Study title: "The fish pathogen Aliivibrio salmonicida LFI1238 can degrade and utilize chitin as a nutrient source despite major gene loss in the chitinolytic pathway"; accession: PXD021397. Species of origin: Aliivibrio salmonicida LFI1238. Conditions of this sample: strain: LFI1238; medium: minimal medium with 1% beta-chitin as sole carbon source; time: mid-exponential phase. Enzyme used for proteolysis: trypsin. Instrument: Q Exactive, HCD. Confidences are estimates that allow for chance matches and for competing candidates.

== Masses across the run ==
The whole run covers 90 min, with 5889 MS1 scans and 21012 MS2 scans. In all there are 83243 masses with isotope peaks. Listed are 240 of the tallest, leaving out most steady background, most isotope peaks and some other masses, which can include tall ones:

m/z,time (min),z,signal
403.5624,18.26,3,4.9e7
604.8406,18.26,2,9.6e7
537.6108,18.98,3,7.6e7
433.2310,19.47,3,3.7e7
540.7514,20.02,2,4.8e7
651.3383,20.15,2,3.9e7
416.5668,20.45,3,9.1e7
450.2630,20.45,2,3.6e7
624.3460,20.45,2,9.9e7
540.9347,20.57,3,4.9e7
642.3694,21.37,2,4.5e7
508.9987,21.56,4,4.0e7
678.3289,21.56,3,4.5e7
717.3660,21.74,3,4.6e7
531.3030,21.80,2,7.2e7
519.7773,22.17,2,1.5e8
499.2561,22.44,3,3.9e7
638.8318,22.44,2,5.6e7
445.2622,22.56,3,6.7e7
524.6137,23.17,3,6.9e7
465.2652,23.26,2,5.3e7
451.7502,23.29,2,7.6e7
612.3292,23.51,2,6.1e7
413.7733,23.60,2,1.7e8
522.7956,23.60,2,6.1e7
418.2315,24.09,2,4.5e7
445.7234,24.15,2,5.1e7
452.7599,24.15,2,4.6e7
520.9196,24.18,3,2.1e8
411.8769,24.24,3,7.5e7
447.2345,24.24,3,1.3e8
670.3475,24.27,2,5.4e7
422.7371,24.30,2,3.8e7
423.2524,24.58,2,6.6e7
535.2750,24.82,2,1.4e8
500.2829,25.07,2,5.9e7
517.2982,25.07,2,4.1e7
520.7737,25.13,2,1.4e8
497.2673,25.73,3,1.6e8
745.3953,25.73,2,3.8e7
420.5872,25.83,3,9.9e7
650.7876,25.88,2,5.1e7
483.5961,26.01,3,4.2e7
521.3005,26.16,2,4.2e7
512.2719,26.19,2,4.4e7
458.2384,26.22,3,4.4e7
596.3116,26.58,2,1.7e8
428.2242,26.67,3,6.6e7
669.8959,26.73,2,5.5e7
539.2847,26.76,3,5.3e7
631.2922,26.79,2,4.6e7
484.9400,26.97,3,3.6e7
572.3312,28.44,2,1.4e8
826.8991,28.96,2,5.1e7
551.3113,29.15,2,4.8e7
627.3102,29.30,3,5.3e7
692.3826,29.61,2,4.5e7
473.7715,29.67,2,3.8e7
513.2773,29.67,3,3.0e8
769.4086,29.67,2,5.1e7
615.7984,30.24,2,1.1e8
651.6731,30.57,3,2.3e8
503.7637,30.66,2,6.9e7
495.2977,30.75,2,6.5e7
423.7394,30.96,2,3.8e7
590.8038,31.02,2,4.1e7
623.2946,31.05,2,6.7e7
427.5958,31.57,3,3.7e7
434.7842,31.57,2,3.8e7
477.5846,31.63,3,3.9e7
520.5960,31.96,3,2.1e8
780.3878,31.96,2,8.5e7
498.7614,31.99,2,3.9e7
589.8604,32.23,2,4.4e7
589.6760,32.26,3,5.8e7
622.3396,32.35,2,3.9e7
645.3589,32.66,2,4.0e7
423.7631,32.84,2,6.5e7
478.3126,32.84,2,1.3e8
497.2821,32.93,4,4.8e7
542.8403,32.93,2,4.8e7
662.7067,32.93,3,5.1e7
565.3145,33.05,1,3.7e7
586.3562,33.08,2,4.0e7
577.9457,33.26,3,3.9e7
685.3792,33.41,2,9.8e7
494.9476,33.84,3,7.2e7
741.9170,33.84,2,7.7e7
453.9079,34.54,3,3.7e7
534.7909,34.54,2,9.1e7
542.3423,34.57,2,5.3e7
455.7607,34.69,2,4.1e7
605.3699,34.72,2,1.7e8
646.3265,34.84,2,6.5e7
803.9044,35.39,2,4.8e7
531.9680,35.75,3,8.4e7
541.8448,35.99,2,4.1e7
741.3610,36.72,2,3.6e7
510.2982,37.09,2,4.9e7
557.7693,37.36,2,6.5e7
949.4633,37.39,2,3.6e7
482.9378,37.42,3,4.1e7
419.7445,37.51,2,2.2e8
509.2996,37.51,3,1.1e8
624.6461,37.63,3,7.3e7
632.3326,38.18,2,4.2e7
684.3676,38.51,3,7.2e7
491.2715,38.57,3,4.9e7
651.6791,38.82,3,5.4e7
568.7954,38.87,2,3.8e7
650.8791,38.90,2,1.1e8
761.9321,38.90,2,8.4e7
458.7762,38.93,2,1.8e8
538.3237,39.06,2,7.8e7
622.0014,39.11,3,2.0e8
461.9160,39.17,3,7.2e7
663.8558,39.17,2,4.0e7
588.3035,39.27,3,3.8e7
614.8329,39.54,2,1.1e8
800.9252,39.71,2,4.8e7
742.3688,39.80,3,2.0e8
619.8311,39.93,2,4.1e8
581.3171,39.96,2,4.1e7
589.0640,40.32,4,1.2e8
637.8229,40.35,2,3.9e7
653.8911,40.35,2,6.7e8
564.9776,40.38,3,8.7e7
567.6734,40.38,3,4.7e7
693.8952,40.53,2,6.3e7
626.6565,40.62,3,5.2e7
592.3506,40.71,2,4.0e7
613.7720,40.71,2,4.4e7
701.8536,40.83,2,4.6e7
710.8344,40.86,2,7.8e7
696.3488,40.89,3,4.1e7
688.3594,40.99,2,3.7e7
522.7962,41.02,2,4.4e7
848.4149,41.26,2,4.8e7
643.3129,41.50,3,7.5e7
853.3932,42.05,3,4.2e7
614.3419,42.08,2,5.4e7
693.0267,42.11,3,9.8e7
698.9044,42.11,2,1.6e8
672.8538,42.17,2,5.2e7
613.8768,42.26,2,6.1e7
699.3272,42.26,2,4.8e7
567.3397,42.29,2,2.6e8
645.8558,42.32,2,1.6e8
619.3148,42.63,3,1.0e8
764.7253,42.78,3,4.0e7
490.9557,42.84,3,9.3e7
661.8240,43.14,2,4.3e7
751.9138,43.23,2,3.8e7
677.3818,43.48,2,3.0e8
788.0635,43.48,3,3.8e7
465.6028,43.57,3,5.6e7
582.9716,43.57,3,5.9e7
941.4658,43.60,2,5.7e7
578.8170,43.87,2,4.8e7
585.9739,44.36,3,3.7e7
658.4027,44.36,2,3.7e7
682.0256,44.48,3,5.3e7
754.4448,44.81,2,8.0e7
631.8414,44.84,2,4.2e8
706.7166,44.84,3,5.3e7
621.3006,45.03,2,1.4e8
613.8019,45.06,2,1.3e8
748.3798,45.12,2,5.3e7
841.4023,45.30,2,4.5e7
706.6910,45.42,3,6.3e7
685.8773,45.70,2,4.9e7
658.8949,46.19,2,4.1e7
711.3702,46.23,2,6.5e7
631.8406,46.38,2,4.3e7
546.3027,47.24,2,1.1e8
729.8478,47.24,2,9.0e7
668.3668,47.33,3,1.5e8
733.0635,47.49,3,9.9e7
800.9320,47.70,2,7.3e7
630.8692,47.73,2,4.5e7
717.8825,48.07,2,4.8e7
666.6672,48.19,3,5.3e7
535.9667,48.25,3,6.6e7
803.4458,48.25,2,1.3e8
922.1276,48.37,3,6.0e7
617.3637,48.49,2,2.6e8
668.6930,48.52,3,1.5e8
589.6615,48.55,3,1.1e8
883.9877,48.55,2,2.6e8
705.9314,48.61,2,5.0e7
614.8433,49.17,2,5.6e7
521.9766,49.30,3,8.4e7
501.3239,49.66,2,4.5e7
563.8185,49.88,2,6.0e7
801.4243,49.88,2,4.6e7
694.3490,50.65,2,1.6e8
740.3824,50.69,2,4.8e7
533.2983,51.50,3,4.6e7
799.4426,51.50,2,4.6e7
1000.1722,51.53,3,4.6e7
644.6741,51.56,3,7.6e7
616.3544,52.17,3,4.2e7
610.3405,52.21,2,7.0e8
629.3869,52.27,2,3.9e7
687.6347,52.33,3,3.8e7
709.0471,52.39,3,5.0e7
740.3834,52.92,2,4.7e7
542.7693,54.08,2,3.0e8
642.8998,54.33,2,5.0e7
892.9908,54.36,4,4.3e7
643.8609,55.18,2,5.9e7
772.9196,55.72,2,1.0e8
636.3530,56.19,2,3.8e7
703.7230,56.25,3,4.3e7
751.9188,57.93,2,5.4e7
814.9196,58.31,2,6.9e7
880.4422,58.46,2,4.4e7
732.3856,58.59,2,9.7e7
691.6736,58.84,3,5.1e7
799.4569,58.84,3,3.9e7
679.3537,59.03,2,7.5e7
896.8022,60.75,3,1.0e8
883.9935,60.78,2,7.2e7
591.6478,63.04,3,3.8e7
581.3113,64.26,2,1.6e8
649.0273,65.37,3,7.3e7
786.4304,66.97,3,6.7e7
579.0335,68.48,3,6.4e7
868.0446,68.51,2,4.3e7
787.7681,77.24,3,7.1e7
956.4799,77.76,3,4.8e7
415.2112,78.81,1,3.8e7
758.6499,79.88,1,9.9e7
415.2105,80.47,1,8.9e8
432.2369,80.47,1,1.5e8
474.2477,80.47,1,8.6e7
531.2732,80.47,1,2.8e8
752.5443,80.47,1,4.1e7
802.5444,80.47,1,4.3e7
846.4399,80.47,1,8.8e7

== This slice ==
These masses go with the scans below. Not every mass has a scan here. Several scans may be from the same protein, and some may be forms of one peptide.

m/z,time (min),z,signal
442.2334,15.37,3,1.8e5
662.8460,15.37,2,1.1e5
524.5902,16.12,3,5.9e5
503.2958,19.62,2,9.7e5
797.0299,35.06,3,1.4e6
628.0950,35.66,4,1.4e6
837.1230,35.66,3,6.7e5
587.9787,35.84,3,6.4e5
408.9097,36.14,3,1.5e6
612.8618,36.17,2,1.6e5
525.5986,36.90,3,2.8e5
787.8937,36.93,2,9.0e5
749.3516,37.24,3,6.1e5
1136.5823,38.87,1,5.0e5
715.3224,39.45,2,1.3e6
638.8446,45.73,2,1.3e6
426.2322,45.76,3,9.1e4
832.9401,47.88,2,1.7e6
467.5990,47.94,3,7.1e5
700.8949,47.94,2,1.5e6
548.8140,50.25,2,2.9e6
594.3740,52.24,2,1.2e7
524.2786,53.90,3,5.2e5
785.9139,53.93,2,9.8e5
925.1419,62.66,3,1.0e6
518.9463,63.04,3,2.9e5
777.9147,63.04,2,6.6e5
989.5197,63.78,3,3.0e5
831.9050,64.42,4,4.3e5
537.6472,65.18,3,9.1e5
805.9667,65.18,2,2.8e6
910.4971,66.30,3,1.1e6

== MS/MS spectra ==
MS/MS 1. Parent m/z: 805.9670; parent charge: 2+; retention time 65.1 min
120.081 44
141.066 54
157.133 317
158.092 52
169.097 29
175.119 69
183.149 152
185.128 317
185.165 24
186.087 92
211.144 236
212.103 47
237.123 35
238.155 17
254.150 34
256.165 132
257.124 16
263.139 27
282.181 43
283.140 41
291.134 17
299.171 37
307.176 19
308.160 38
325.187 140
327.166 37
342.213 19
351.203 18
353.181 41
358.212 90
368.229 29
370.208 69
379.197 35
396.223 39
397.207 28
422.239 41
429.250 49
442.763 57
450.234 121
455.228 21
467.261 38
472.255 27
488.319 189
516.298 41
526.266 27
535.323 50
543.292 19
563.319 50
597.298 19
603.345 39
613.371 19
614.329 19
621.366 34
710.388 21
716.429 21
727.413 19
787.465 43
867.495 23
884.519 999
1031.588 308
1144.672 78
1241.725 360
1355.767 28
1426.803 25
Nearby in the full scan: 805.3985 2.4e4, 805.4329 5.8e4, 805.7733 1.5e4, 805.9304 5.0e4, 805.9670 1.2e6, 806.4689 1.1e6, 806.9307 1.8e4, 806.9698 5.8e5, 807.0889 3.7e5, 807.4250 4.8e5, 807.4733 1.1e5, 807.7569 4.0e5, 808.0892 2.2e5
Assignments: y1+ +R at 175.12 | y4+ +SLL at 488.32 | y5+ +D at 603.35 | y6+ +L at 716.43 | y7+ +A at 787.47 | y8+ +P at 884.52 | y8++ at 442.76 | y9+ +F at 1031.59 | y9++ at 516.30 | y10+ +L at 1144.67 | y11+ +P at 1241.73 | y11++ at 621.37 | y12+ +N at 1355.77 | y13+ +A at 1426.80 | b2+ +AI at 185.13 | b3+ +A at 256.17 | b4+ +N at 370.21 | b5+ +P at 467.26 | b7+ +LF at 727.41 | y1-NH3+ at 158.09 | y8-NH3+ at 867.50 | b3-H2O+ at 238.16 | b4-NH3+ at 353.18 | b5-NH3+ at 450.23 | b6-NH3+ at 563.32 | b7-NH3+ at 710.39 | a2+ at 157.13 | a4+ at 342.21 | PA internal at 169.10 | PL-CO internal at 183.15 | AN internal at 186.09 | PL internal at 211.14 | NP internal at 212.10 | PAL internal at 282.18 | ANP internal at 283.14 | IAN internal at 299.17 | NPL internal at 325.19 | PLF internal at 358.21 | IANP internal at 396.22 | PALD internal at 397.21 | LFPA internal at 429.25 | NPLF internal at 472.26 | immonium F at 120.08
Hits: {"AIANPLFPALDSLLR": 0.99}
Protein: Chromosome partition protein MukE (mukE, B6ERZ8)

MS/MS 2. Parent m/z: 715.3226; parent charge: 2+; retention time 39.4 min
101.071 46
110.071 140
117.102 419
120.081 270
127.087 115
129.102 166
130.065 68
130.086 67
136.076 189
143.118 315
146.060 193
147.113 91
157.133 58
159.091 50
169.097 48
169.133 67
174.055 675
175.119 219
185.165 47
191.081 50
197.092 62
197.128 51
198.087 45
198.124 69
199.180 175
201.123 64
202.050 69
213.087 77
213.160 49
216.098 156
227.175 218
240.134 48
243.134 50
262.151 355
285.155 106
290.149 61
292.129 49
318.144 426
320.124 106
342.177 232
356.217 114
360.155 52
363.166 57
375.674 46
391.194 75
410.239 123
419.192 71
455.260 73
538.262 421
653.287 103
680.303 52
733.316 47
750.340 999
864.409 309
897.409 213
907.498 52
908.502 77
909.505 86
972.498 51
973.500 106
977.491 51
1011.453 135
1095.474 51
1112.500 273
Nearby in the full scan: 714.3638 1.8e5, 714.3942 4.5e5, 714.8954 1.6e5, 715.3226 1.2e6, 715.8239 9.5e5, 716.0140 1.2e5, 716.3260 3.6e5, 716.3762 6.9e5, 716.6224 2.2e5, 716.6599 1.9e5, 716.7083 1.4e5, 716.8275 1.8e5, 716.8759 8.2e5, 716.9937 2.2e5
Assignments: nothing assigned
Hits: none found

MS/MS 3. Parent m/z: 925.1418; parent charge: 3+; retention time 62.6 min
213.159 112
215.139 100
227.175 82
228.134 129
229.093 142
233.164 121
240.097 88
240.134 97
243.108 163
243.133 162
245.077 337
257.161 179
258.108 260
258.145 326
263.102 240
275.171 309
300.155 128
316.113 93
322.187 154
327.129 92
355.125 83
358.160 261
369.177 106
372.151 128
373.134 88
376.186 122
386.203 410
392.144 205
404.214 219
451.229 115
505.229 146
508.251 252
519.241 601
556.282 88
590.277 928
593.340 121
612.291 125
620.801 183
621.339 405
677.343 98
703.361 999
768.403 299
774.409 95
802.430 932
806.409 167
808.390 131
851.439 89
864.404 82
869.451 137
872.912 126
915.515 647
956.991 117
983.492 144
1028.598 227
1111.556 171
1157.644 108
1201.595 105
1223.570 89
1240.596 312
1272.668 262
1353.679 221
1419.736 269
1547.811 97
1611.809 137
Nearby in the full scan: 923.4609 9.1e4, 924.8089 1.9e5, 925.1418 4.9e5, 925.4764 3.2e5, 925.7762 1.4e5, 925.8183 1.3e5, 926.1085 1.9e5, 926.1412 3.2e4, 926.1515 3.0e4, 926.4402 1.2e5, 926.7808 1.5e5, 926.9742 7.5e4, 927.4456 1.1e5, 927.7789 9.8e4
Assignments: y2+ +QK at 275.17 | y3+ +E at 404.21 | y4+ +D at 519.24 | y5+ +A at 590.28 | y6+ +L at 703.36 | y7+ +V at 802.43 | y8+ +L at 915.52 | y9+ +L at 1028.60 | y10+ +E at 1157.64 | y11+ +D at 1272.67 | y12+ +F at 1419.74 | b3+ +LAH at 322.19 | b4+ +E at 451.23 | b5+ +G at 508.25 | b6+ +I at 621.34 | b7+ +F at 768.40 | b8+ +T at 869.45 | b9+ +N at 983.49 | b10+ +Q at 1111.56 | b10++ at 556.28 | b11+ +E at 1240.60 | b11++ at 620.80 | b12+ +L at 1353.68 | b12++ at 677.34 | b14++ +FD at 808.39 | b15++ +E at 872.91 | y2-H2O+ at 257.16 | y2-NH3+ at 258.15 | y3-H2O+ at 386.20 | b8-H2O+ at 851.44 | b11-NH3+ at 1223.57 | b11-NH3++ at 612.29 | b15-NH3++ at 864.40 | a6+ at 593.34 | LV internal at 213.16 | EL-CO internal at 215.14 | LL internal at 227.18 | QE-H2O internal at 240.10 | NQ internal at 243.11 | EL internal at 243.13 | DE internal at 245.08 | QE internal at 258.11 | FD internal at 263.10 | EGI internal at 300.16 | ADE internal at 316.11 | DEQ-H2O internal at 355.13 | DEL internal at 358.16 | NQE internal at 372.15 | DEQ internal at 373.13 | LFD internal at 376.19 | FDE internal at 392.14 | ELFD internal at 505.23
Hits: {"LAHEGIFTNQELFDELLVLADEQK as its M+1 isotope": 0.99}
Protein: Chromosome partition protein MukE (mukE, B6ERZ8)

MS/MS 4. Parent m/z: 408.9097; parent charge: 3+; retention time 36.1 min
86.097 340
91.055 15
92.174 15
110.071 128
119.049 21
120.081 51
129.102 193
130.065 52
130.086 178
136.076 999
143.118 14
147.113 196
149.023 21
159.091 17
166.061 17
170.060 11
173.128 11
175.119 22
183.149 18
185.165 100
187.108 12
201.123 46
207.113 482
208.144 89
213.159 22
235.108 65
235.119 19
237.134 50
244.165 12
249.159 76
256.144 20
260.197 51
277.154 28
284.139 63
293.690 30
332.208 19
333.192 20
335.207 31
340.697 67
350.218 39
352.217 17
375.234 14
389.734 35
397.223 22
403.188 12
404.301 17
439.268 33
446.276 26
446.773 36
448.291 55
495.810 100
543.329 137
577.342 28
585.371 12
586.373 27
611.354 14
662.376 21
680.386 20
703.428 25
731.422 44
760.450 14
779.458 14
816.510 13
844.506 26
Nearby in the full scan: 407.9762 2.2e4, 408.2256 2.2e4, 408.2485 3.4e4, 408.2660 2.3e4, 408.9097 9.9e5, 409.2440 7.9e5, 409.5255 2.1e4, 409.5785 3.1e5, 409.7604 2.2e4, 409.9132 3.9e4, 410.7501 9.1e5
Assignments: y1+ +K at 147.11 | y2+ +W at 333.19 | y3+ +I at 446.28 | y1-H2O+ at 129.10 | y1-NH3+ at 130.09 | LY-CO internal at 249.16 | LY internal at 277.15 | immonium L/I at 86.10 | immonium F at 120.08 | immonium Y at 136.08 | immonium W at 159.09
Hits: {"KLFNLYIWK": 0.90}
Protein: Tyrosine--tRNA ligase (tyrS, B6EHW3)

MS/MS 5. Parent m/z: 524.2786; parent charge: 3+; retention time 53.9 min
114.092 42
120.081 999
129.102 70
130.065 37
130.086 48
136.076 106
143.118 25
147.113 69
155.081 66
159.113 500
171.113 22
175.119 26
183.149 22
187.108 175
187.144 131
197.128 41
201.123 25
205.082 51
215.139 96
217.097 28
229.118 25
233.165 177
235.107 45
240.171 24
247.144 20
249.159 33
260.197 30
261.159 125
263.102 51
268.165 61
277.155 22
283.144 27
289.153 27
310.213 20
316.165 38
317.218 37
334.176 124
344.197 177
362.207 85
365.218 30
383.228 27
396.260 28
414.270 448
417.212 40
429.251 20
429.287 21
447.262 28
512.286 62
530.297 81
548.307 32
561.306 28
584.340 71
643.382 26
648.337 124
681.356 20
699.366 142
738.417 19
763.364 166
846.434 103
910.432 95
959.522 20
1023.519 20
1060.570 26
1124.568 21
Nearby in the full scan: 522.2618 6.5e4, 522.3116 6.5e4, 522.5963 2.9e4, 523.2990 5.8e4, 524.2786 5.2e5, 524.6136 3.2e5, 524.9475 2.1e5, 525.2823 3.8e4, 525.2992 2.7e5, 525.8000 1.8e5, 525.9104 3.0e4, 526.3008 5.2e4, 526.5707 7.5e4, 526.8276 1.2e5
Assignments: y1+ +K at 147.11 | y2+ +L at 260.20 | y3+ +G at 317.22 | y3++ at 159.11 | y4+ +P at 414.27 | y5+ +M[Oxidation] at 561.31 | y6+ +S at 648.34 | y7+ +D at 763.36 | y8+ +F at 910.43 | y9+ +L at 1023.52 | y10+ +T at 1124.57 | b2+ +SV at 187.11 | b3+ +F at 334.18 | b4+ +L at 447.26 | b5+ +T at 548.31 | y1-H2O+ at 129.10 | y1-NH3+ at 130.09 | y4-H2O+ at 396.26 | y6-CH4SO+ at 584.34 | y7-CH4SO+ at 699.37 | y8-CH4SO+ at 846.43 | y9-CH4SO+ at 959.52 | y10-CH4SO+ at 1060.57 | b3-H2O+ at 316.17 | b4-H2O+ at 429.25 | b5-H2O+ at 530.30 | b6-H2O+ at 643.38 | GL-CO internal at 143.12 | PG internal at 155.08 | GL internal at 171.11 | LT-CO internal at 187.14 | LT-H2O internal at 197.13 | LT internal at 215.14 | FL-CO internal at 233.17 | FD-CO internal at 235.11 | VF internal at 247.14 | FL internal at 261.16 | FD internal at 263.10 | PGL internal at 268.17 | FLT-H2O internal at 344.20 | FLT internal at 362.21 | immonium F at 120.08
Hits: {"SVFLTLFDSM[Oxidation]PGLK": 0.99}
Protein: Heme binding protein (VSAL_II1013, B6ESS0)

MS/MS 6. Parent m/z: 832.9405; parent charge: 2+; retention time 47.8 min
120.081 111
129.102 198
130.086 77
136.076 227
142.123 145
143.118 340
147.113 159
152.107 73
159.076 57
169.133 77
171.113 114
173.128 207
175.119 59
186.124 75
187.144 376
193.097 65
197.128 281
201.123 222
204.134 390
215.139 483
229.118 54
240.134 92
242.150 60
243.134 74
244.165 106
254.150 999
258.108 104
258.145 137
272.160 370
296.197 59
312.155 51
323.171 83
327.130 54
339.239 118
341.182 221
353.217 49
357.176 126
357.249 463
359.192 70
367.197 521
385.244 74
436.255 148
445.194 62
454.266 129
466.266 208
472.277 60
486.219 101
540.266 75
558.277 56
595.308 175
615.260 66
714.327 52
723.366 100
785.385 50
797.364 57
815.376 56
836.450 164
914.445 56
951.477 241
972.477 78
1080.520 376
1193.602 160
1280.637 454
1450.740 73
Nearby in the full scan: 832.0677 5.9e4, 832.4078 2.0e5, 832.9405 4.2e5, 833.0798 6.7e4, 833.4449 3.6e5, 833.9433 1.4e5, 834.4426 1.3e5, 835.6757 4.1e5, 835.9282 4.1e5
Assignments: y1+ +K at 147.11 | y2+ +G at 204.13 | y3+ +Y at 367.20 | y4+ +V at 466.27 | y5+ +E at 595.31 | y6+ +Q at 723.37 | y7+ +L at 836.45 | y8+ +D at 951.48 | y9+ +E at 1080.52 | y10+ +I at 1193.60 | y11+ +S at 1280.64 | y13+ +GI at 1450.74 | b2+ +LT at 215.14 | b3+ +G at 272.16 | b4+ +I at 385.24 | b5+ +S at 472.28 | y1-H2O+ at 129.10 | y1-NH3+ at 130.09 | y2-H2O+ at 186.12 | b2-H2O+ at 197.13 | b3-H2O+ at 254.15 | b5-H2O+ at 454.27 | a2+ at 187.14 | a3+ at 244.17 | a4+ at 357.25 | GI-CO internal at 143.12 | TG internal at 159.08 | GI internal at 171.11 | IS-CO internal at 173.13 | IS internal at 201.12 | DL internal at 229.12 | GIS-H2O internal at 240.13 | LQ internal at 242.15 | IE internal at 243.13 | QE internal at 258.11 | GIS internal at 258.15 | DLQ internal at 357.18 | TGIS internal at 359.19 | SIED internal at 445.19 | EDLQ internal at 486.22 | immonium Y at 136.08
Hits: {"LTGISIEDLQEVYGK": 0.99}
Protein: Heme binding protein (VSAL_II1013, B6ESS0)

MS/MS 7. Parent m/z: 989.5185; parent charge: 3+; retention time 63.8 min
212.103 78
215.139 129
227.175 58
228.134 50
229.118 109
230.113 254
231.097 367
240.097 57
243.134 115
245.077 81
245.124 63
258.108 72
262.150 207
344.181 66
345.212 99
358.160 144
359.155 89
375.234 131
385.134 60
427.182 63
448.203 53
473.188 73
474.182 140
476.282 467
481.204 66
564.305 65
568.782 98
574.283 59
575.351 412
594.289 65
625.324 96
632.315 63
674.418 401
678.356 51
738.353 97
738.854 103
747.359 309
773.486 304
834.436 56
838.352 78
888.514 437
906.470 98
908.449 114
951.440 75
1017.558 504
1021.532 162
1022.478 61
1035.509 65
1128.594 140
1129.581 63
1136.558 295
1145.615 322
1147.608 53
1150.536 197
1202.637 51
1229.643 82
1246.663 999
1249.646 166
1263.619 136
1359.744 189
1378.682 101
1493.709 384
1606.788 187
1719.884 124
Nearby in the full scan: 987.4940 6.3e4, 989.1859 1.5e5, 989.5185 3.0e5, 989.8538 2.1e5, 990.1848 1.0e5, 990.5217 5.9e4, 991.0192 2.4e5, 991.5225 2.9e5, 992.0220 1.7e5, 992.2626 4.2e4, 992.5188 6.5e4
Assignments: y2+ +SR at 262.15 | y3+ +L at 375.23 | y4+ +T at 476.28 | y5+ +V at 575.35 | y6+ +V at 674.42 | y7+ +V at 773.49 | y8+ +D at 888.51 | y9+ +E at 1017.56 | y10+ +Q at 1145.62 | y11+ +T at 1246.66 | y12+ +I at 1359.74 | b2+ +TE at 231.10 | b3+ +I at 344.18 | b9+ at 908.45 | b10+ +I at 1021.53 | b11+ +D at 1136.56 | b11++ at 568.78 | b12+ +I at 1249.65 | b12++ at 625.32 | b13+ +E at 1378.68 | b14+ +D at 1493.71 | b14++ at 747.36 | b15+ +L at 1606.79 | b16+ +I at 1719.88 | y2-NH3+ at 245.12 | y10-NH3+ at 1128.59 | y10-H2O++ at 564.31 | y11-NH3+ at 1229.64 | b14-H2O++ at 738.35 | TQ-H2O internal at 212.10 | IT internal at 215.14 | LI internal at 227.18 | DI internal at 229.12 | TQ internal at 230.11 | QE-H2O internal at 240.10 | EI internal at 243.13 | ED internal at 245.08 | QE internal at 258.11 | DIE internal at 358.16 | TQE internal at 359.16 | DIED internal at 473.19 | TQED internal at 474.18 | HDID internal at 481.20 | b14-H2O++ iso1 at 738.85
Hits: {"TEIGAAIHDIDIEDLITQEDVVVTLSR as its M+1 isotope": 0.90}
Protein: DNA gyrase subunit A (gyrA, B6EN41)

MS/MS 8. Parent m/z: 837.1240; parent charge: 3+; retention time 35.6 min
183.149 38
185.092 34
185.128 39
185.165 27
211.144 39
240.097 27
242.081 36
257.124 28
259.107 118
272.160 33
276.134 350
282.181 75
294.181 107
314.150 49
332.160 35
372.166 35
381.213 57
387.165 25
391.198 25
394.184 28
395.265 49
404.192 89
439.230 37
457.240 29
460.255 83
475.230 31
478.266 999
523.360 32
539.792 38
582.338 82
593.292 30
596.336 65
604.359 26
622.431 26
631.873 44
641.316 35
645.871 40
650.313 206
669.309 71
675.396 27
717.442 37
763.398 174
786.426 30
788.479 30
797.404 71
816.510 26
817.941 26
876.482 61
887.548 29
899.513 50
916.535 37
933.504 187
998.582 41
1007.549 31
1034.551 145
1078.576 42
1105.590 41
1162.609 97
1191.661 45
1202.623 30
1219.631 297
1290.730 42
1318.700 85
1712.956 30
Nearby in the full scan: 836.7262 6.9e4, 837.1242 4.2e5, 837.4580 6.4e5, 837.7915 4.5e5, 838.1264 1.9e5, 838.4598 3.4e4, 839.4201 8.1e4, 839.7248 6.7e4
Assignments: y2+ +FK at 294.18 | y3+ +S at 381.21 | y4+ +P at 478.27 | y5+ +D at 593.29 | y6+ +G at 650.31 | y7+ +I at 763.40 | y8+ +L at 876.48 | y9+ +G at 933.50 | y10+ +T at 1034.55 | y11+ +A at 1105.59 | y12+ +G at 1162.61 | y13+ +G at 1219.63 | y14+ +V at 1318.70 | y18+ at 1712.96 | b2+ +FQ at 276.13 | b3+ +Q at 404.19 | b4+ +A at 475.23 | b6+ +GH at 669.31 | b7+ +K at 797.40 | b9+ +PL at 1007.55 | b10+ +A at 1078.58 | b10++ at 539.79 | b11+ +L at 1191.66 | b11++ at 596.34 | b12+ +V at 1290.73 | b12++ at 645.87 | y4-H2O+ at 460.26 | b2-NH3+ at 259.11 | b3-NH3+ at 387.17 | a6+ at 641.32 | PL-CO internal at 183.15 | PS internal at 185.09 | LA internal at 185.13 | PL internal at 211.14 | QQ internal at 257.12 | TGL internal at 272.16 | PLA internal at 282.18 | PSF-H2O internal at 314.15 | PSF internal at 332.16 | QAGH internal at 394.18 | PLAL internal at 395.27
Hits: {"FQQAGHKPLALVGGATGLIGDPSFK": 0.99}
Protein: Tyrosine--tRNA ligase (tyrS, B6EHW3)

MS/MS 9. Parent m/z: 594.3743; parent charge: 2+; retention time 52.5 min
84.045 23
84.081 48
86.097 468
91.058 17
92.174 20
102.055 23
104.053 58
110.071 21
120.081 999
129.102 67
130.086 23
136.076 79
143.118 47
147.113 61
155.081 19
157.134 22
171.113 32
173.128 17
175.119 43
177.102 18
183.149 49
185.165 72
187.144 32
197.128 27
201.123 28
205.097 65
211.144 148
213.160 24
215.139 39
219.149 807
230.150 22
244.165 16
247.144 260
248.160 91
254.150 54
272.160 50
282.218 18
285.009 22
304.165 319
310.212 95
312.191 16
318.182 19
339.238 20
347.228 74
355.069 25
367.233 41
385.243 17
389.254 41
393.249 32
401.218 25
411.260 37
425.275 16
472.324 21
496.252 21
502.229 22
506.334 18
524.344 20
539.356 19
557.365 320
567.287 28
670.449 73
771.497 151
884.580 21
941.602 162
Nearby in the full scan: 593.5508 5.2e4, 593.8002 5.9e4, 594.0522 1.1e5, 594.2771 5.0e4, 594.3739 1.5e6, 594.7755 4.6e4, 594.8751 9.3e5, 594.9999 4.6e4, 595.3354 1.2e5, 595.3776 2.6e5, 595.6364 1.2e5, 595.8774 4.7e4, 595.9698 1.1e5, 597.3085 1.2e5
Assignments: y1+ +K at 147.11 | y2+ +T at 248.16 | y3+ +V at 347.23 | y5+ +PL at 557.37 | y6+ +L at 670.45 | y7+ +T at 771.50 | y8+ +L at 884.58 | y9+ +G at 941.60 | b2+ +VF at 247.14 | b3+ +G at 304.17 | y1-H2O+ at 129.10 | y1-NH3+ at 130.09 | y2-H2O+ at 230.15 | y5-H2O+ at 539.36 | a2+ at 219.15 | GL-CO internal at 143.12 | GL internal at 171.11 | VT-CO internal at 173.13 | FG-CO internal at 177.10 | LP-CO internal at 183.15 | LV-CO internal at 185.17 | LT-CO internal at 187.14 | LT-H2O internal at 197.13 | VT internal at 201.12 | FG internal at 205.10 | LP internal at 211.14 | LV internal at 213.16 | LT internal at 215.14 | GLT-H2O internal at 254.15 | GLT internal at 272.16 | PLV internal at 310.21 | TLP internal at 312.19 | FGL internal at 318.18 | GLTL internal at 385.24 | PLVT internal at 411.26 | LTLP internal at 425.28 | immonium K-NH3 at 84.08 | immonium L/I at 86.10 | immonium F at 120.08
Hits: {"VFGLTLPLVTK": 0.99}
Protein: Tyrosine--tRNA ligase (tyrS, B6EHW3)

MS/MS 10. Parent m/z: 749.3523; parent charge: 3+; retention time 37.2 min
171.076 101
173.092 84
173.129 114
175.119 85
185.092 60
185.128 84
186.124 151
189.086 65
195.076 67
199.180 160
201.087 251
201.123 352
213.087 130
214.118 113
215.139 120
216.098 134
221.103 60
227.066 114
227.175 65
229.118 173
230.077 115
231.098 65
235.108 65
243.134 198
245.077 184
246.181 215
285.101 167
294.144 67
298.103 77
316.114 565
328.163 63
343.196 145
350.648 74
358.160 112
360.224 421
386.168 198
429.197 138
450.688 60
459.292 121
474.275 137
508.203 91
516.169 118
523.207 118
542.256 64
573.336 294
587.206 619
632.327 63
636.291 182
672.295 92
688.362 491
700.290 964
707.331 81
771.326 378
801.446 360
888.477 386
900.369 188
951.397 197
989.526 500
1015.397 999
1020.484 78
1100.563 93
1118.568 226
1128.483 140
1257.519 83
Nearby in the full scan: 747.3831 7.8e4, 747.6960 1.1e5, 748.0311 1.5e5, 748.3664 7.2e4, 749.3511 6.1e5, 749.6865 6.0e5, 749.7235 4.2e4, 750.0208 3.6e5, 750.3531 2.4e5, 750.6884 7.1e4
Assignments: y2+ +VK at 246.18 | y3+ +N at 360.22 | y4+ +V at 459.29 | y5+ +N at 573.34 | y6+ +D at 688.36 | y7+ +L at 801.45 | y8+ +S at 888.48 | y9+ +T at 989.53 | y10+ +E at 1118.57 | b2+ +HM[Oxidation] at 285.10 | b4+ +C[Carbamidomethyl]A at 516.17 | b5+ +A at 587.21 | b6+ +I at 700.29 | b6++ at 350.65 | b7+ +A at 771.33 | b7++ at 386.17 | b8+ +E at 900.37 | b8++ at 450.69 | b9+ +D at 1015.40 | b9++ at 508.20 | b10+ +L at 1128.48 | b11+ +E at 1257.52 | y3-NH3+ at 343.20 | y10-H2O+ at 1100.56 | b2-CH4SO+ at 221.10 | b5-CH4SO+ at 523.21 | b6-CH4SO+ at 636.29 | b7-CH4SO+ at 707.33 | b9-CH4SO+ at 951.40 | a6+ at 672.30 | TS-H2O internal at 171.08 | AE-CO internal at 173.09 | SL-CO internal at 173.13 | AI internal at 185.13 | NV-CO internal at 186.12 | TS internal at 189.09 | AE internal at 201.09 | SL internal at 201.12 | ET-H2O internal at 213.09 | NV internal at 214.12 | LE-CO internal at 215.14 | ED-H2O internal at 227.07 | DL internal at 229.12 | DN internal at 230.08 | ET internal at 231.10 | LE internal at 243.13 | ED internal at 245.08 | AED-H2O internal at 298.10 | AED internal at 316.11 | NVN internal at 328.16 | EDL internal at 358.16 | IAED internal at 429.20
Hits: {"HM[Oxidation]C[Carbamidomethyl]AAIAEDLETSLDNVNVK": 0.99}
Protein: 2-C-methyl-D-erythritol 2,4-cyclodiphosphate synthase (ispF, B6EKL5)

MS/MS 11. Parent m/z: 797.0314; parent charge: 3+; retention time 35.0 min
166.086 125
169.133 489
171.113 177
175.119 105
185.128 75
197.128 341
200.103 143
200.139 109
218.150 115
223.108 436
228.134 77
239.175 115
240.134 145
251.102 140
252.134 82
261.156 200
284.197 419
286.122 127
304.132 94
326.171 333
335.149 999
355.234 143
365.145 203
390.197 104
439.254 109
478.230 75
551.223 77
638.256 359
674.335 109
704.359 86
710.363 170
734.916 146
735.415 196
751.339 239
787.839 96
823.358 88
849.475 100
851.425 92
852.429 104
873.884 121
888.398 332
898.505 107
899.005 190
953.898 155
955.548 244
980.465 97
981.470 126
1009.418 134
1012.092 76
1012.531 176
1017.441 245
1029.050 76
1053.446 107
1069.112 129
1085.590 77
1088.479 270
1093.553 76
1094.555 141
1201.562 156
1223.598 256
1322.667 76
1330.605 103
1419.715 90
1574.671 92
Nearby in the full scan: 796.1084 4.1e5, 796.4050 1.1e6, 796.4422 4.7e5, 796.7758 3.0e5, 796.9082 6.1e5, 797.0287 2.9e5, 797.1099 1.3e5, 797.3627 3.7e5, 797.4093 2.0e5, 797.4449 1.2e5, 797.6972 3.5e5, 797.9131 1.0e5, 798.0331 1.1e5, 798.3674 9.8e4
Assignments: y1+ +R at 175.12 | y2+ +C[Carbamidomethyl] at 335.15 | y4+ +TD at 551.22 | y5+ +S at 638.26 | y6+ +L at 751.34 | y7+ +H at 888.40 | y8+ +E at 1017.44 | y9+ +A at 1088.48 | y10+ +L at 1201.56 | y11+ +E at 1330.61 | y13+ +DE at 1574.67 | y13++ at 787.84 | y14++ +A at 823.36 | y15++ +T at 873.88 | y16++ +C[Carbamidomethyl] at 953.90 | y18++ +AQ at 1053.45 | b2+ +GL at 171.11 | b3+ +I at 284.20 | b4+ +A at 355.23 | y17-NH3++ at 1009.42 | IA internal at 185.13 | AQ internal at 200.10
Hits: {"GLIAQC[Carbamidomethyl]TADEELAEHLSTDC[Carbamidomethyl]R": 0.99}
Protein: Tyrosine--tRNA ligase (tyrS, B6EHW3)
Looks chimeric with: ATPVELEFSQVEKN, charge 2, m/z 795.90; its peaks: y2+ at 261.16 | y3+ at 390.20 | y6+ at 704.36 | y7+ at 851.43 | y8+ at 980.47 | y9+ at 1093.55

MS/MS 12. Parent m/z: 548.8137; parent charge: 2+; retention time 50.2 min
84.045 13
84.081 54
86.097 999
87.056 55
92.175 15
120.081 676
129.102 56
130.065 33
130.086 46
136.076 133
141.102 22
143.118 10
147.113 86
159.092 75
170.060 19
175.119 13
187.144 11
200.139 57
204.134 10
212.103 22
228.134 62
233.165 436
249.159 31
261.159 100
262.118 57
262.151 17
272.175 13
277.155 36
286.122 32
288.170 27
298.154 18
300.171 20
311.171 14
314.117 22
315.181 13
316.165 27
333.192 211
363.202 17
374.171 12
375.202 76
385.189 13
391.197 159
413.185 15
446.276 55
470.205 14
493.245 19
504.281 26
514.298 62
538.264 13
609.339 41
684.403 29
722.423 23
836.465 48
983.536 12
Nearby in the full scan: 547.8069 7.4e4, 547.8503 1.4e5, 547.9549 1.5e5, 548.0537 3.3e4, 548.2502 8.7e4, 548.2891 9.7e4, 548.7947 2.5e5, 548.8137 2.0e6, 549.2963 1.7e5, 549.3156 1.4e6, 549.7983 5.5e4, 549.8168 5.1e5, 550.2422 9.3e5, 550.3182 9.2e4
Compared with scan 4, this peptide measures about 128.09 Da lighter. Recurring here: scan 4's y1+, y2+ and y3+.
Assignments: y1+ +K at 147.11 | y2+ +W at 333.19 | y3+ +I at 446.28 | y4+ +Y at 609.34 | y5+ +L at 722.42 | y6+ +N at 836.47 | y7+ +F at 983.54 | b2+ +LF at 261.16 | b3+ +N at 375.20 | y1-H2O+ at 129.10 | y1-NH3+ at 130.09 | y2-H2O+ at 315.18 | y2-NH3+ at 316.17 | a2+ at 233.17 | NL-CO internal at 200.14 | NL internal at 228.13 | LY-CO internal at 249.16 | FN internal at 262.12 | IW-CO internal at 272.18 | LY internal at 277.16 | IW internal at 300.17 | NLY internal at 391.20 | NLYI internal at 504.28 | FNLY internal at 538.26 | immonium K-NH3 at 84.08 | immonium L/I at 86.10 | immonium N at 87.06 | immonium F at 120.08 | immonium Y at 136.08 | immonium W at 159.09
Hits: {"LFNLYIWK": 0.99}
Protein: Tyrosine--tRNA ligase (tyrS, B6EHW3)

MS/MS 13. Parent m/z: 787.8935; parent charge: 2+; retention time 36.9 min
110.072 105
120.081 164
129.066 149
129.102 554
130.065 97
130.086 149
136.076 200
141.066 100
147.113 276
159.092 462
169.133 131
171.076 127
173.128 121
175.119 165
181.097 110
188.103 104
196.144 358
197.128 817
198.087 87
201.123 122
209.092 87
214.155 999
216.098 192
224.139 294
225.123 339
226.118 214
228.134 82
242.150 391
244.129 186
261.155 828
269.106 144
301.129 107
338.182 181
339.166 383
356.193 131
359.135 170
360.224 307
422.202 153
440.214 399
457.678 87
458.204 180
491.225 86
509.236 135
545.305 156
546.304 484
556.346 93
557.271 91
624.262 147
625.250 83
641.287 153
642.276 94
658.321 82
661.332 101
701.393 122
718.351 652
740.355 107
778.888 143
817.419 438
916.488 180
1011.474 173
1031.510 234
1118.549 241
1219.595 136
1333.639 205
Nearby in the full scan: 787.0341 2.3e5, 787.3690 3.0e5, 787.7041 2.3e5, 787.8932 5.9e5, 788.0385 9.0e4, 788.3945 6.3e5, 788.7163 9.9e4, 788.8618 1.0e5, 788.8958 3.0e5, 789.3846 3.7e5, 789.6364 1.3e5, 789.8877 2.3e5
Assignments: y1+ +K at 147.11 | y2+ +N at 261.16 | y3+ +V at 360.22 | y4+ +W at 546.30 | y5+ +D at 661.33 | y6+ +G at 718.35 | y7+ +V at 817.42 | y8+ +V at 916.49 | y9+ +D at 1031.51 | y10+ +S at 1118.55 | y11+ +T at 1219.60 | y12+ +N at 1333.64 | b2+ +QL at 242.15 | b3+ +N at 356.19 | y1-H2O+ at 129.10 | y1-NH3+ at 130.09 | y2-NH3+ at 244.13 | y12-H2O++ at 658.32 | b2-H2O+ at 224.14 | b2-NH3+ at 225.12 | b3-H2O+ at 338.18 | b3-NH3+ at 339.17 | b4-NH3+ at 440.21 | b6-H2O+ at 641.29 | b6-NH3+ at 642.28 | b7-H2O+ at 740.36 | b10-H2O+ at 1011.47 | a2+ at 214.16 | parent-H2O++ at 778.89 | NT-CO internal at 188.10 | NT-H2O internal at 198.09 | NT internal at 216.10 | LN internal at 228.13 | GDW internal at 359.14 | VGDW internal at 458.20 | immonium W at 159.09
Hits: {"QLNTSDVVGDWVNK": 0.99}
Protein: Tyrosine--tRNA ligase (tyrS, B6EHW3)

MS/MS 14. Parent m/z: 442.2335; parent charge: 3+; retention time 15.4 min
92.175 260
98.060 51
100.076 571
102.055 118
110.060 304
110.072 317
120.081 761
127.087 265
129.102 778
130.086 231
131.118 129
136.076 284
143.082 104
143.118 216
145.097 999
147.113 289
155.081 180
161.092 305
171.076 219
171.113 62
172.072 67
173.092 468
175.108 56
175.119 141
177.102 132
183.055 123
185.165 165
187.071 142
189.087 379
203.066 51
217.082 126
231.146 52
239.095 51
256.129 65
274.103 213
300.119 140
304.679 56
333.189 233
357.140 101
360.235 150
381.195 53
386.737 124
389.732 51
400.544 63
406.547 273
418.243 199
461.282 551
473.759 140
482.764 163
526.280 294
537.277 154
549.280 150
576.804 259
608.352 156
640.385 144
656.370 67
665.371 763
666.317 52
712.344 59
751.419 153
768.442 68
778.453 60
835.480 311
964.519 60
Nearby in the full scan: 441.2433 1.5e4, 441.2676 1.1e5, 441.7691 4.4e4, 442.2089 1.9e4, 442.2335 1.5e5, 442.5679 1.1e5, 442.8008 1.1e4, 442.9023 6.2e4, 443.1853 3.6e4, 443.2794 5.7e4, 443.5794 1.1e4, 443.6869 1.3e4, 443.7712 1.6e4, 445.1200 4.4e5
Assignments: y1+ +K at 147.11 | y3+ +GR at 360.24 | y4+ +T at 461.28 | y4++ at 231.15 | y5+ +F at 608.35 | y5++ at 304.68 | y6+ +G at 665.37 | y6++ at 333.19 | y7+ +L at 778.45 | y7++ at 389.73 | y8+ +G at 835.48 | y8++ at 418.24 | y9+ +E at 964.52 | y9++ at 482.76 | y10++ +S at 526.28 | y11++ +T at 576.80 | b2+ +AT at 173.09 | y1-H2O+ at 129.10 | y1-NH3+ at 130.09 | y9-H2O++ at 473.76 | b2-H2O+ at 155.08 | b3-H2O+ at 256.13 | a2+ at 145.10 | GL-CO internal at 143.12 | TS-CO internal at 161.09 | TS-H2O internal at 171.08 | GL internal at 171.11 | EG internal at 187.07 | TS internal at 189.09 | SE internal at 217.08 | SEG internal at 274.10 | immonium E at 102.06 | immonium F at 120.08
Hits: {"ATTSEGLGFTGRK": 0.99}
Protein: 2-C-methyl-D-erythritol 2,4-cyclodiphosphate synthase (ispF, B6EKL5)

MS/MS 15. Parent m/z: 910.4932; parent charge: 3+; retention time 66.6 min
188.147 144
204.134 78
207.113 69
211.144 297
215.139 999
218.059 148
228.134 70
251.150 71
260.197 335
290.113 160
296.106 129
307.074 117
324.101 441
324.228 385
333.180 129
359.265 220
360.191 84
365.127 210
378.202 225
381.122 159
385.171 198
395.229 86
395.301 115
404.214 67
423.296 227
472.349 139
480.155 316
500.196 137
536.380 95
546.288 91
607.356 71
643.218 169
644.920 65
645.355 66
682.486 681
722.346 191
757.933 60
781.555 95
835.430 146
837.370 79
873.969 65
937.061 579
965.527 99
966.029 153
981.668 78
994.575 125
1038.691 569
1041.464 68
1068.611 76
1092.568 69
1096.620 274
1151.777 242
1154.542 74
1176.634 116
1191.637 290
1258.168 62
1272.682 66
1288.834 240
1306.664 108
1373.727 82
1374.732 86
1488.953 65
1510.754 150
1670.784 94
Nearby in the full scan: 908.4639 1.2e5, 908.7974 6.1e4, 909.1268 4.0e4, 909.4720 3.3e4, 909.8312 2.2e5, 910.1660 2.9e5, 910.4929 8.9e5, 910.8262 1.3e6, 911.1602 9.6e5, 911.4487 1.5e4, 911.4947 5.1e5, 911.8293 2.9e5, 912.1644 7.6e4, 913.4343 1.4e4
Assignments: y2+ +LK at 260.20 | y3+ +V at 359.27 | y4+ +L at 472.35 | y6+ +PL at 682.49 | y7+ +V at 781.56 | y9+ +SL at 981.67 | y10+ +G at 1038.69 | y11+ +I at 1151.78 | y12+ +H at 1288.83 | y12++ at 644.92 | y14+ +SL at 1488.95 | y18++ at 937.06 | y19++ +D at 994.58 | y21++ +GF at 1096.62 | y22++ +C[Carbamidomethyl] at 1176.63 | y23++ +Y at 1258.17 | b2+ +TL at 215.14 | b3+ +Y at 378.20 | b3-H2O+ at 360.19 | PL internal at 211.14 | C[Carbamidomethyl]G internal at 218.06 | LH internal at 251.15 | YC[Carbamidomethyl]-CO internal at 296.11 | YC[Carbamidomethyl] internal at 324.10 | PLL internal at 324.23 | C[Carbamidomethyl]GF internal at 365.13 | YC[Carbamidomethyl]G internal at 381.12 | DPTA internal at 385.17 | LVPL internal at 423.30 | C[Carbamidomethyl]GFD internal at 480.16 | PLLVL internal at 536.38
Hits: {"TLYC[Carbamidomethyl]GFDPTADSLHIGSLVPLLVLK": 0.99}
Protein: Tyrosine--tRNA ligase (tyrS, B6EHW3)
Looks chimeric with: LAESGLNIIAATSLTEAAEKVVAAAEGK, charge 3, m/z 909.83; its peaks: y2+ at 204.13 | y4+ at 404.21 | y6+ at 546.29 | y7+ at 645.36 | y13+ at 1272.68 | y14+ at 1373.73

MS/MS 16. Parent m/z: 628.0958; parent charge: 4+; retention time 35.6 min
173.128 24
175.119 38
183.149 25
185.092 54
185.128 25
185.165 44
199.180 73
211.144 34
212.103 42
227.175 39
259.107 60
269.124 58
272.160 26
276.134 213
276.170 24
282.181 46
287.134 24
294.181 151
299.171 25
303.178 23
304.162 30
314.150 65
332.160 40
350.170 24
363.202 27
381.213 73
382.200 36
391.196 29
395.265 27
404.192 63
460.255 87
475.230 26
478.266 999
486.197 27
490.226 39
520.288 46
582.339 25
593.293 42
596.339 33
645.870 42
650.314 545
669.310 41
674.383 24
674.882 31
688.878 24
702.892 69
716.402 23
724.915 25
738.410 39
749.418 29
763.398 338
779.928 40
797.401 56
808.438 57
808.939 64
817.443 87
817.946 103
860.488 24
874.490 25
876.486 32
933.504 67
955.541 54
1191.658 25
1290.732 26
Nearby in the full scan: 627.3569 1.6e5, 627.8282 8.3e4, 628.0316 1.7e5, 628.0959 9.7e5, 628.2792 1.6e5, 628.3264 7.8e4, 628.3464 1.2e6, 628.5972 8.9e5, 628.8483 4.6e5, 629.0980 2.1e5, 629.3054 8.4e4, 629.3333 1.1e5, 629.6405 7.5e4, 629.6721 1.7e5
Same neutral mass as scan 8, in a different charge state and at about the same time. The peaks in common include that scan's y2+, y3+, y4+, y5+, y6+, y7+, y8+ and y9+.
Assignments: y2+ +FK at 294.18 | y3+ +S at 381.21 | y4+ +P at 478.27 | y5+ +D at 593.29 | y6+ +G at 650.31 | y7+ +I at 763.40 | y7++ at 382.20 | y8+ +L at 876.49 | y9+ +G at 933.50 | y15++ at 716.40 | b2+ +FQ at 276.13 | b3+ +Q at 404.19 | b4+ +A at 475.23 | b6+ +GH at 669.31 | b7+ +K at 797.40 | b11+ at 1191.66 | b11++ at 596.34 | b12+ +V at 1290.73 | b12++ at 645.87 | b13++ +G at 674.38 | b14++ +G at 702.89 | b15++ +A at 738.41 | b17++ +TG at 817.44 | y2-H2O+ at 276.17 | y3-H2O+ at 363.20 | y4-H2O+ at 460.26 | b2-NH3+ at 259.11 | b16-H2O++ at 779.93 | b17-H2O++ at 808.44 | PL-CO internal at 183.15 | PS internal at 185.09 | LA internal at 185.13 | LI-CO internal at 199.18 | PL internal at 211.14 | LI internal at 227.18 | TGL internal at 272.16 | PLA internal at 282.18 | GGAT internal at 287.13 | PSF-H2O internal at 314.15 | PSF internal at 332.16 | PLAL internal at 395.27 | b13++ iso1 at 674.88 | b17-H2O++ iso1 at 808.94 | b17++ iso1 at 817.95
Hits: {"FQQAGHKPLALVGGATGLIGDPSFK": 0.99}
Protein: Tyrosine--tRNA ligase (tyrS, B6EHW3)

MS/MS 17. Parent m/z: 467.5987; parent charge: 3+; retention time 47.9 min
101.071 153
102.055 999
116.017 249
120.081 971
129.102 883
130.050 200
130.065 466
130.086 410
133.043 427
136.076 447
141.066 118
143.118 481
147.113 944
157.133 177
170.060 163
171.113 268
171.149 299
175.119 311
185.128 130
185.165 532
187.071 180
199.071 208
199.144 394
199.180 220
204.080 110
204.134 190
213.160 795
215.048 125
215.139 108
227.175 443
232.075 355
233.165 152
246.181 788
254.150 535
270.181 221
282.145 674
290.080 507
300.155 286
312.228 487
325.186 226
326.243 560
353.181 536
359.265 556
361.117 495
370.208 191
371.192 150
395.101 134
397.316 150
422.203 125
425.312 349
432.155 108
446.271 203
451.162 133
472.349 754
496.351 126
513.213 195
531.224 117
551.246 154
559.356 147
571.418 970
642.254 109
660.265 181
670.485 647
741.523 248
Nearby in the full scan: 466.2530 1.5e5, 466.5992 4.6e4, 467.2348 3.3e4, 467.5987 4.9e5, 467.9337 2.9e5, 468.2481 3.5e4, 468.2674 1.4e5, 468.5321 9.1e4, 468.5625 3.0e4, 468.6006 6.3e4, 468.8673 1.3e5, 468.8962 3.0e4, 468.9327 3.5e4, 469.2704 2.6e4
Assignments: y1+ +K at 147.11 | y2+ +V at 246.18 | y3+ +L at 359.27 | y4+ +L at 472.35 | y5+ +V at 571.42 | y6+ +V at 670.49 | y7+ +A at 741.52 | b2+ +EG at 187.07 | b3+ +I at 300.16 | b4+ +A at 371.19 | b5+ +C[Carbamidomethyl] at 531.22 | b6+ +E at 660.27 | y1-H2O+ at 129.10 | y1-NH3+ at 130.09 | b3-H2O+ at 282.15 | b4-H2O+ at 353.18 | b5-H2O+ at 513.21 | b6-H2O+ at 642.25 | a1+ at 102.06 | AVV internal at 270.18 | VVL internal at 312.23 | VLL internal at 326.24 | AC[Carbamidomethyl]E internal at 361.12 | VVLL internal at 425.31 | AC[Carbamidomethyl]EA internal at 432.16 | immonium C(cam) at 133.04
Hits: {"EGIAC[Carbamidomethyl]EAVVLLVK": 0.99}
Protein: 2-C-methyl-D-erythritol 2,4-cyclodiphosphate synthase (ispF, B6EKL5)

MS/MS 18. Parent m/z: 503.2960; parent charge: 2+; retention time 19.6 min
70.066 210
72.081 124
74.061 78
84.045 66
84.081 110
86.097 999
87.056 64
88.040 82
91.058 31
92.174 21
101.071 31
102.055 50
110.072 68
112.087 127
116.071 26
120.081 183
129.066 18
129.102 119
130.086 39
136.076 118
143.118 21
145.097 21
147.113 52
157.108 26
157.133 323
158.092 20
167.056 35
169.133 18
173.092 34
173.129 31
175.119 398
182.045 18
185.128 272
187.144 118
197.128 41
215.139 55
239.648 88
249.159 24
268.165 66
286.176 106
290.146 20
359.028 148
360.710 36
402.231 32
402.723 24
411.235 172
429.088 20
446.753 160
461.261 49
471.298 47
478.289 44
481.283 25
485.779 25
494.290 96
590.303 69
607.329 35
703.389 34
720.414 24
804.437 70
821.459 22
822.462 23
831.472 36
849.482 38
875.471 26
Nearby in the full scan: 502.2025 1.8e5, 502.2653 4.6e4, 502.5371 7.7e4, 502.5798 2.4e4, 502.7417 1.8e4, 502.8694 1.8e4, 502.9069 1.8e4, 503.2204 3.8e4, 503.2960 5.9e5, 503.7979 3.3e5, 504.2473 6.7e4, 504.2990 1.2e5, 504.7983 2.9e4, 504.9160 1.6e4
Assignments: y1+ +R at 175.12 | y6+ at 821.46 | y6++ at 411.24 | b2+ +AL at 185.13 | b7+ at 831.47 | y1-H2O+ at 157.11 | y1-NH3+ at 158.09 | y6-NH3+ at 804.44 | y6-H2O++ at 402.23 | y6-NH3++ at 402.72 | a2+ at 157.13 | parent-H2O++ at 494.29 | immonium V at 72.08 | immonium L/I at 86.10 | immonium D at 88.04 | immonium R-NH3 at 112.09 | immonium Y at 136.08 | y6+ iso1 at 822.46
Hits: {"ALLRDVYR": 0.30}
Protein: 2-C-methyl-D-erythritol 2,4-cyclodiphosphate synthase (ispF, B6EKL5), if the peptide is right

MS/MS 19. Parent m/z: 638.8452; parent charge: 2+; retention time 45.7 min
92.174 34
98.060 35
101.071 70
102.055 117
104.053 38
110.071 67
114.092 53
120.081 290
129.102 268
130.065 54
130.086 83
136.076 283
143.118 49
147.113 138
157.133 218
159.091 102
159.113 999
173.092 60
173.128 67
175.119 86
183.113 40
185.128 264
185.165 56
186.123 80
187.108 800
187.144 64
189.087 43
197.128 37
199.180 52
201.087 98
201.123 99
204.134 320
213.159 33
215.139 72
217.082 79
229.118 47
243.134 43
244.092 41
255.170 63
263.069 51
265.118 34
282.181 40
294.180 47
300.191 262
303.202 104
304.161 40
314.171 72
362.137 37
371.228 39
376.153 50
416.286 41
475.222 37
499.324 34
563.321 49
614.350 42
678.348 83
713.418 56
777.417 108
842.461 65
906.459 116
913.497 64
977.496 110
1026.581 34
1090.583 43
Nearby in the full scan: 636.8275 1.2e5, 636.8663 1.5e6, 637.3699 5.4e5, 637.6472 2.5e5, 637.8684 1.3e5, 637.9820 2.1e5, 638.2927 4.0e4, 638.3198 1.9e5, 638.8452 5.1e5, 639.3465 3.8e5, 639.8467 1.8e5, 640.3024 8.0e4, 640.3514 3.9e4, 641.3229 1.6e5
Assignments: y1+ +K at 147.11 | y2+ +G at 204.13 | y3+ +V at 303.20 | y4+ +L at 416.29 | y5+ +M[Oxidation] at 563.32 | y6+ +D at 678.35 | y7+ +V at 777.42 | y8+ +E at 906.46 | y9+ +A at 977.50 | y10+ +L at 1090.58 | b2+ +SV at 187.11 | b3+ +L at 300.19 | b4+ +A at 371.23 | y1-H2O+ at 129.10 | y1-NH3+ at 130.09 | y2-H2O+ at 186.12 | y5-CH4SO+ at 499.32 | y6-CH4SO+ at 614.35 | y7-CH4SO+ at 713.42 | y8-CH4SO+ at 842.46 | y9-CH4SO+ at 913.50 | y10-CH4SO+ at 1026.58 | b3-H2O+ at 282.18 | a2+ at 159.11 | LA-CO internal at 157.13 | AE-CO internal at 173.09 | LA internal at 185.13 | VL-CO internal at 185.17 | AE internal at 201.09 | EV-CO internal at 201.12 | VL internal at 213.16 | EV internal at 229.12 | DM[Oxidation] internal at 263.07 | LAE internal at 314.17 | VDM[Oxidation] internal at 362.14 | DM[Oxidation]L internal at 376.15 | VDM[Oxidation]L internal at 475.22 | immonium E at 102.06 | immonium M at 104.05
Hits: {"SVLAEVDM[Oxidation]LVGK": 0.99}
Protein: Chromosome partition protein MukE (mukE, B6ERZ8)

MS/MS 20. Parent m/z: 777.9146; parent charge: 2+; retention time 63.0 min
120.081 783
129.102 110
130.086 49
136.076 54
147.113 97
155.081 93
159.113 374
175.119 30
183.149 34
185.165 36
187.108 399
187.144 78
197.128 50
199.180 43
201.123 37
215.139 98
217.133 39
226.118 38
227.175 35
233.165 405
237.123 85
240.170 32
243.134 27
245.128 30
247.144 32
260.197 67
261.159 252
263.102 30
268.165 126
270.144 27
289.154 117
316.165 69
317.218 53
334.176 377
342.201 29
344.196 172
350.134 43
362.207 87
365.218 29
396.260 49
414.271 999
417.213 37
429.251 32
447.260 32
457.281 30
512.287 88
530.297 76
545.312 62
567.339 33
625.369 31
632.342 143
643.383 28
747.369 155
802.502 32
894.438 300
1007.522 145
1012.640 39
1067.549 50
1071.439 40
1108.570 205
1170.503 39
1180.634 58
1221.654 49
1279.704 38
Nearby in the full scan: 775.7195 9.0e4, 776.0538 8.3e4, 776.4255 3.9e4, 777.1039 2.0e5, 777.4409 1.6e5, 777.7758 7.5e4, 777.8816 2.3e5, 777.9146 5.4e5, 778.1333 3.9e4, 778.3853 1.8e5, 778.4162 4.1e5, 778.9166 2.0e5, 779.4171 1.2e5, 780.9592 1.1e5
Compared with scan 5, this peptide measures about 16.00 Da lighter. Shared peaks include that scan's b2+, b3+, b4+, y1+, y2+, y3+ and y4+. Moved by the same mass: scan 5's y5+ to 545.31, y6+ to 632.34, y7+ to 747.37, y8+ to 894.44, y9+ to 1007.52.
Assignments: y1+ +K at 147.11 | y2+ +L at 260.20 | y3+ +G at 317.22 | y4+ +P at 414.27 | y5+ +M at 545.31 | y6+ +S at 632.34 | y7+ +D at 747.37 | y8+ +F at 894.44 | y9+ +L at 1007.52 | y10+ +T at 1108.57 | y11+ +L at 1221.65 | b2+ +SV at 187.11 | b3+ +F at 334.18 | b4+ +L at 447.26 | y1-H2O+ at 129.10 | y1-NH3+ at 130.09 | y4-H2O+ at 396.26 | b3-H2O+ at 316.17 | b4-H2O+ at 429.25 | b5-H2O+ at 530.30 | b6-H2O+ at 643.38 | a2+ at 159.11 | PG internal at 155.08 | LT-CO internal at 187.14 | LT-H2O internal at 197.13 | LT internal at 215.14 | FL-CO internal at 233.17 | VF internal at 247.14 | FL internal at 261.16 | FD internal at 263.10 | PGL internal at 268.17 | FLT-H2O internal at 344.20 | FDS internal at 350.13 | FLT internal at 362.21 | immonium F at 120.08
Hits: {"SVFLTLFDSMPGLK": 0.99}
Protein: Heme binding protein (VSAL_II1013, B6ESS0)

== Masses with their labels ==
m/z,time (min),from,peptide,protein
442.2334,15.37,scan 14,ATTSEGLGFTGRK,ispF
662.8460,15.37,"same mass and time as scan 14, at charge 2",ATTSEGLGFTGRK,ispF
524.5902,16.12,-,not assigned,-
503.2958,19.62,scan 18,ALLRDVYR (only a guess),"ispF, if the peptide is right"
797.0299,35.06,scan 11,GLIAQC[Carbamidomethyl]TADEELAEHLSTDC[Carbamidomethyl]R,tyrS
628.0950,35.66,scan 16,FQQAGHKPLALVGGATGLIGDPSFK,tyrS
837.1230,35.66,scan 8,FQQAGHKPLALVGGATGLIGDPSFK,tyrS
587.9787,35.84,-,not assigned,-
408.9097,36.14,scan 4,KLFNLYIWK,tyrS
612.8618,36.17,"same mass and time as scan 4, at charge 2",KLFNLYIWK,tyrS
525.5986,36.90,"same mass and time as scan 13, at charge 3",QLNTSDVVGDWVNK,tyrS
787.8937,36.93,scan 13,QLNTSDVVGDWVNK,tyrS
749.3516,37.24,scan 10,HM[Oxidation]C[Carbamidomethyl]AAIAEDLETSLDNVNVK,ispF
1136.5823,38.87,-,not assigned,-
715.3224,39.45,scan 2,not assigned,-
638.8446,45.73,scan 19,SVLAEVDM[Oxidation]LVGK,mukE
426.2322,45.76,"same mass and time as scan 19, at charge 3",SVLAEVDM[Oxidation]LVGK,mukE
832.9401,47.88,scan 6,LTGISIEDLQEVYGK,Heme binding protein (B6ESS0)
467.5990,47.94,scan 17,EGIAC[Carbamidomethyl]EAVVLLVK,ispF
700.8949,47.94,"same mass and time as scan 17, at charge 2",EGIAC[Carbamidomethyl]EAVVLLVK,ispF
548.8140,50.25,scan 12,LFNLYIWK,tyrS
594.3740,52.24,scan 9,VFGLTLPLVTK,tyrS
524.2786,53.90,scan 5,SVFLTLFDSM[Oxidation]PGLK,Heme binding protein (B6ESS0)
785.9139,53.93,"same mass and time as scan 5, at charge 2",SVFLTLFDSM[Oxidation]PGLK,Heme binding protein (B6ESS0)
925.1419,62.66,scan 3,LAHEGIFTNQELFDELLVLADEQK as its M+1 isotope,mukE
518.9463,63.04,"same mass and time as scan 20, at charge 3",SVFLTLFDSMPGLK,Heme binding protein (B6ESS0)
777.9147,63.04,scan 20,SVFLTLFDSMPGLK,Heme binding protein (B6ESS0)
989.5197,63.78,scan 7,TEIGAAIHDIDIEDLITQEDVVVTLSR as its M+1 isotope,gyrA
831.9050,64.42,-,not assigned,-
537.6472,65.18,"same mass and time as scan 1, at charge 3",AIANPLFPALDSLLR,mukE
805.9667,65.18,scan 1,AIANPLFPALDSLLR,mukE
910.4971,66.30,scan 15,TLYC[Carbamidomethyl]GFDPTADSLHIGSLVPLLVLK,tyrS

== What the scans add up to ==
- Scans 1, 3 and 19: 3 peptides of Chromosome partition protein MukE (mukE, B6ERZ8). These scans cover residues 8-22, 77-88 and 100-123 of its 238 residues.
- Scans 4, 8, 9, 11, 12, 13, 15 and 16: 7 peptides of Tyrosine--tRNA ligase (tyrS, B6EHW3). These scans cover residues 15-60, 62-86, 91-104, 221-231 and 418-426 of its 426 residues.
- Scans 5, 6 and 20: 2 peptides of Heme binding protein (VSAL_II1013, B6ESS0). These scans cover residues 56-84 of its 177 residues.
- Scans 10, 14 and 17: 3 peptides of 2-C-methyl-D-erythritol 2,4-cyclodiphosphate synthase (ispF, B6EKL5). These scans cover residues 111-156 of its 159 residues. Scan 18 may belong here too.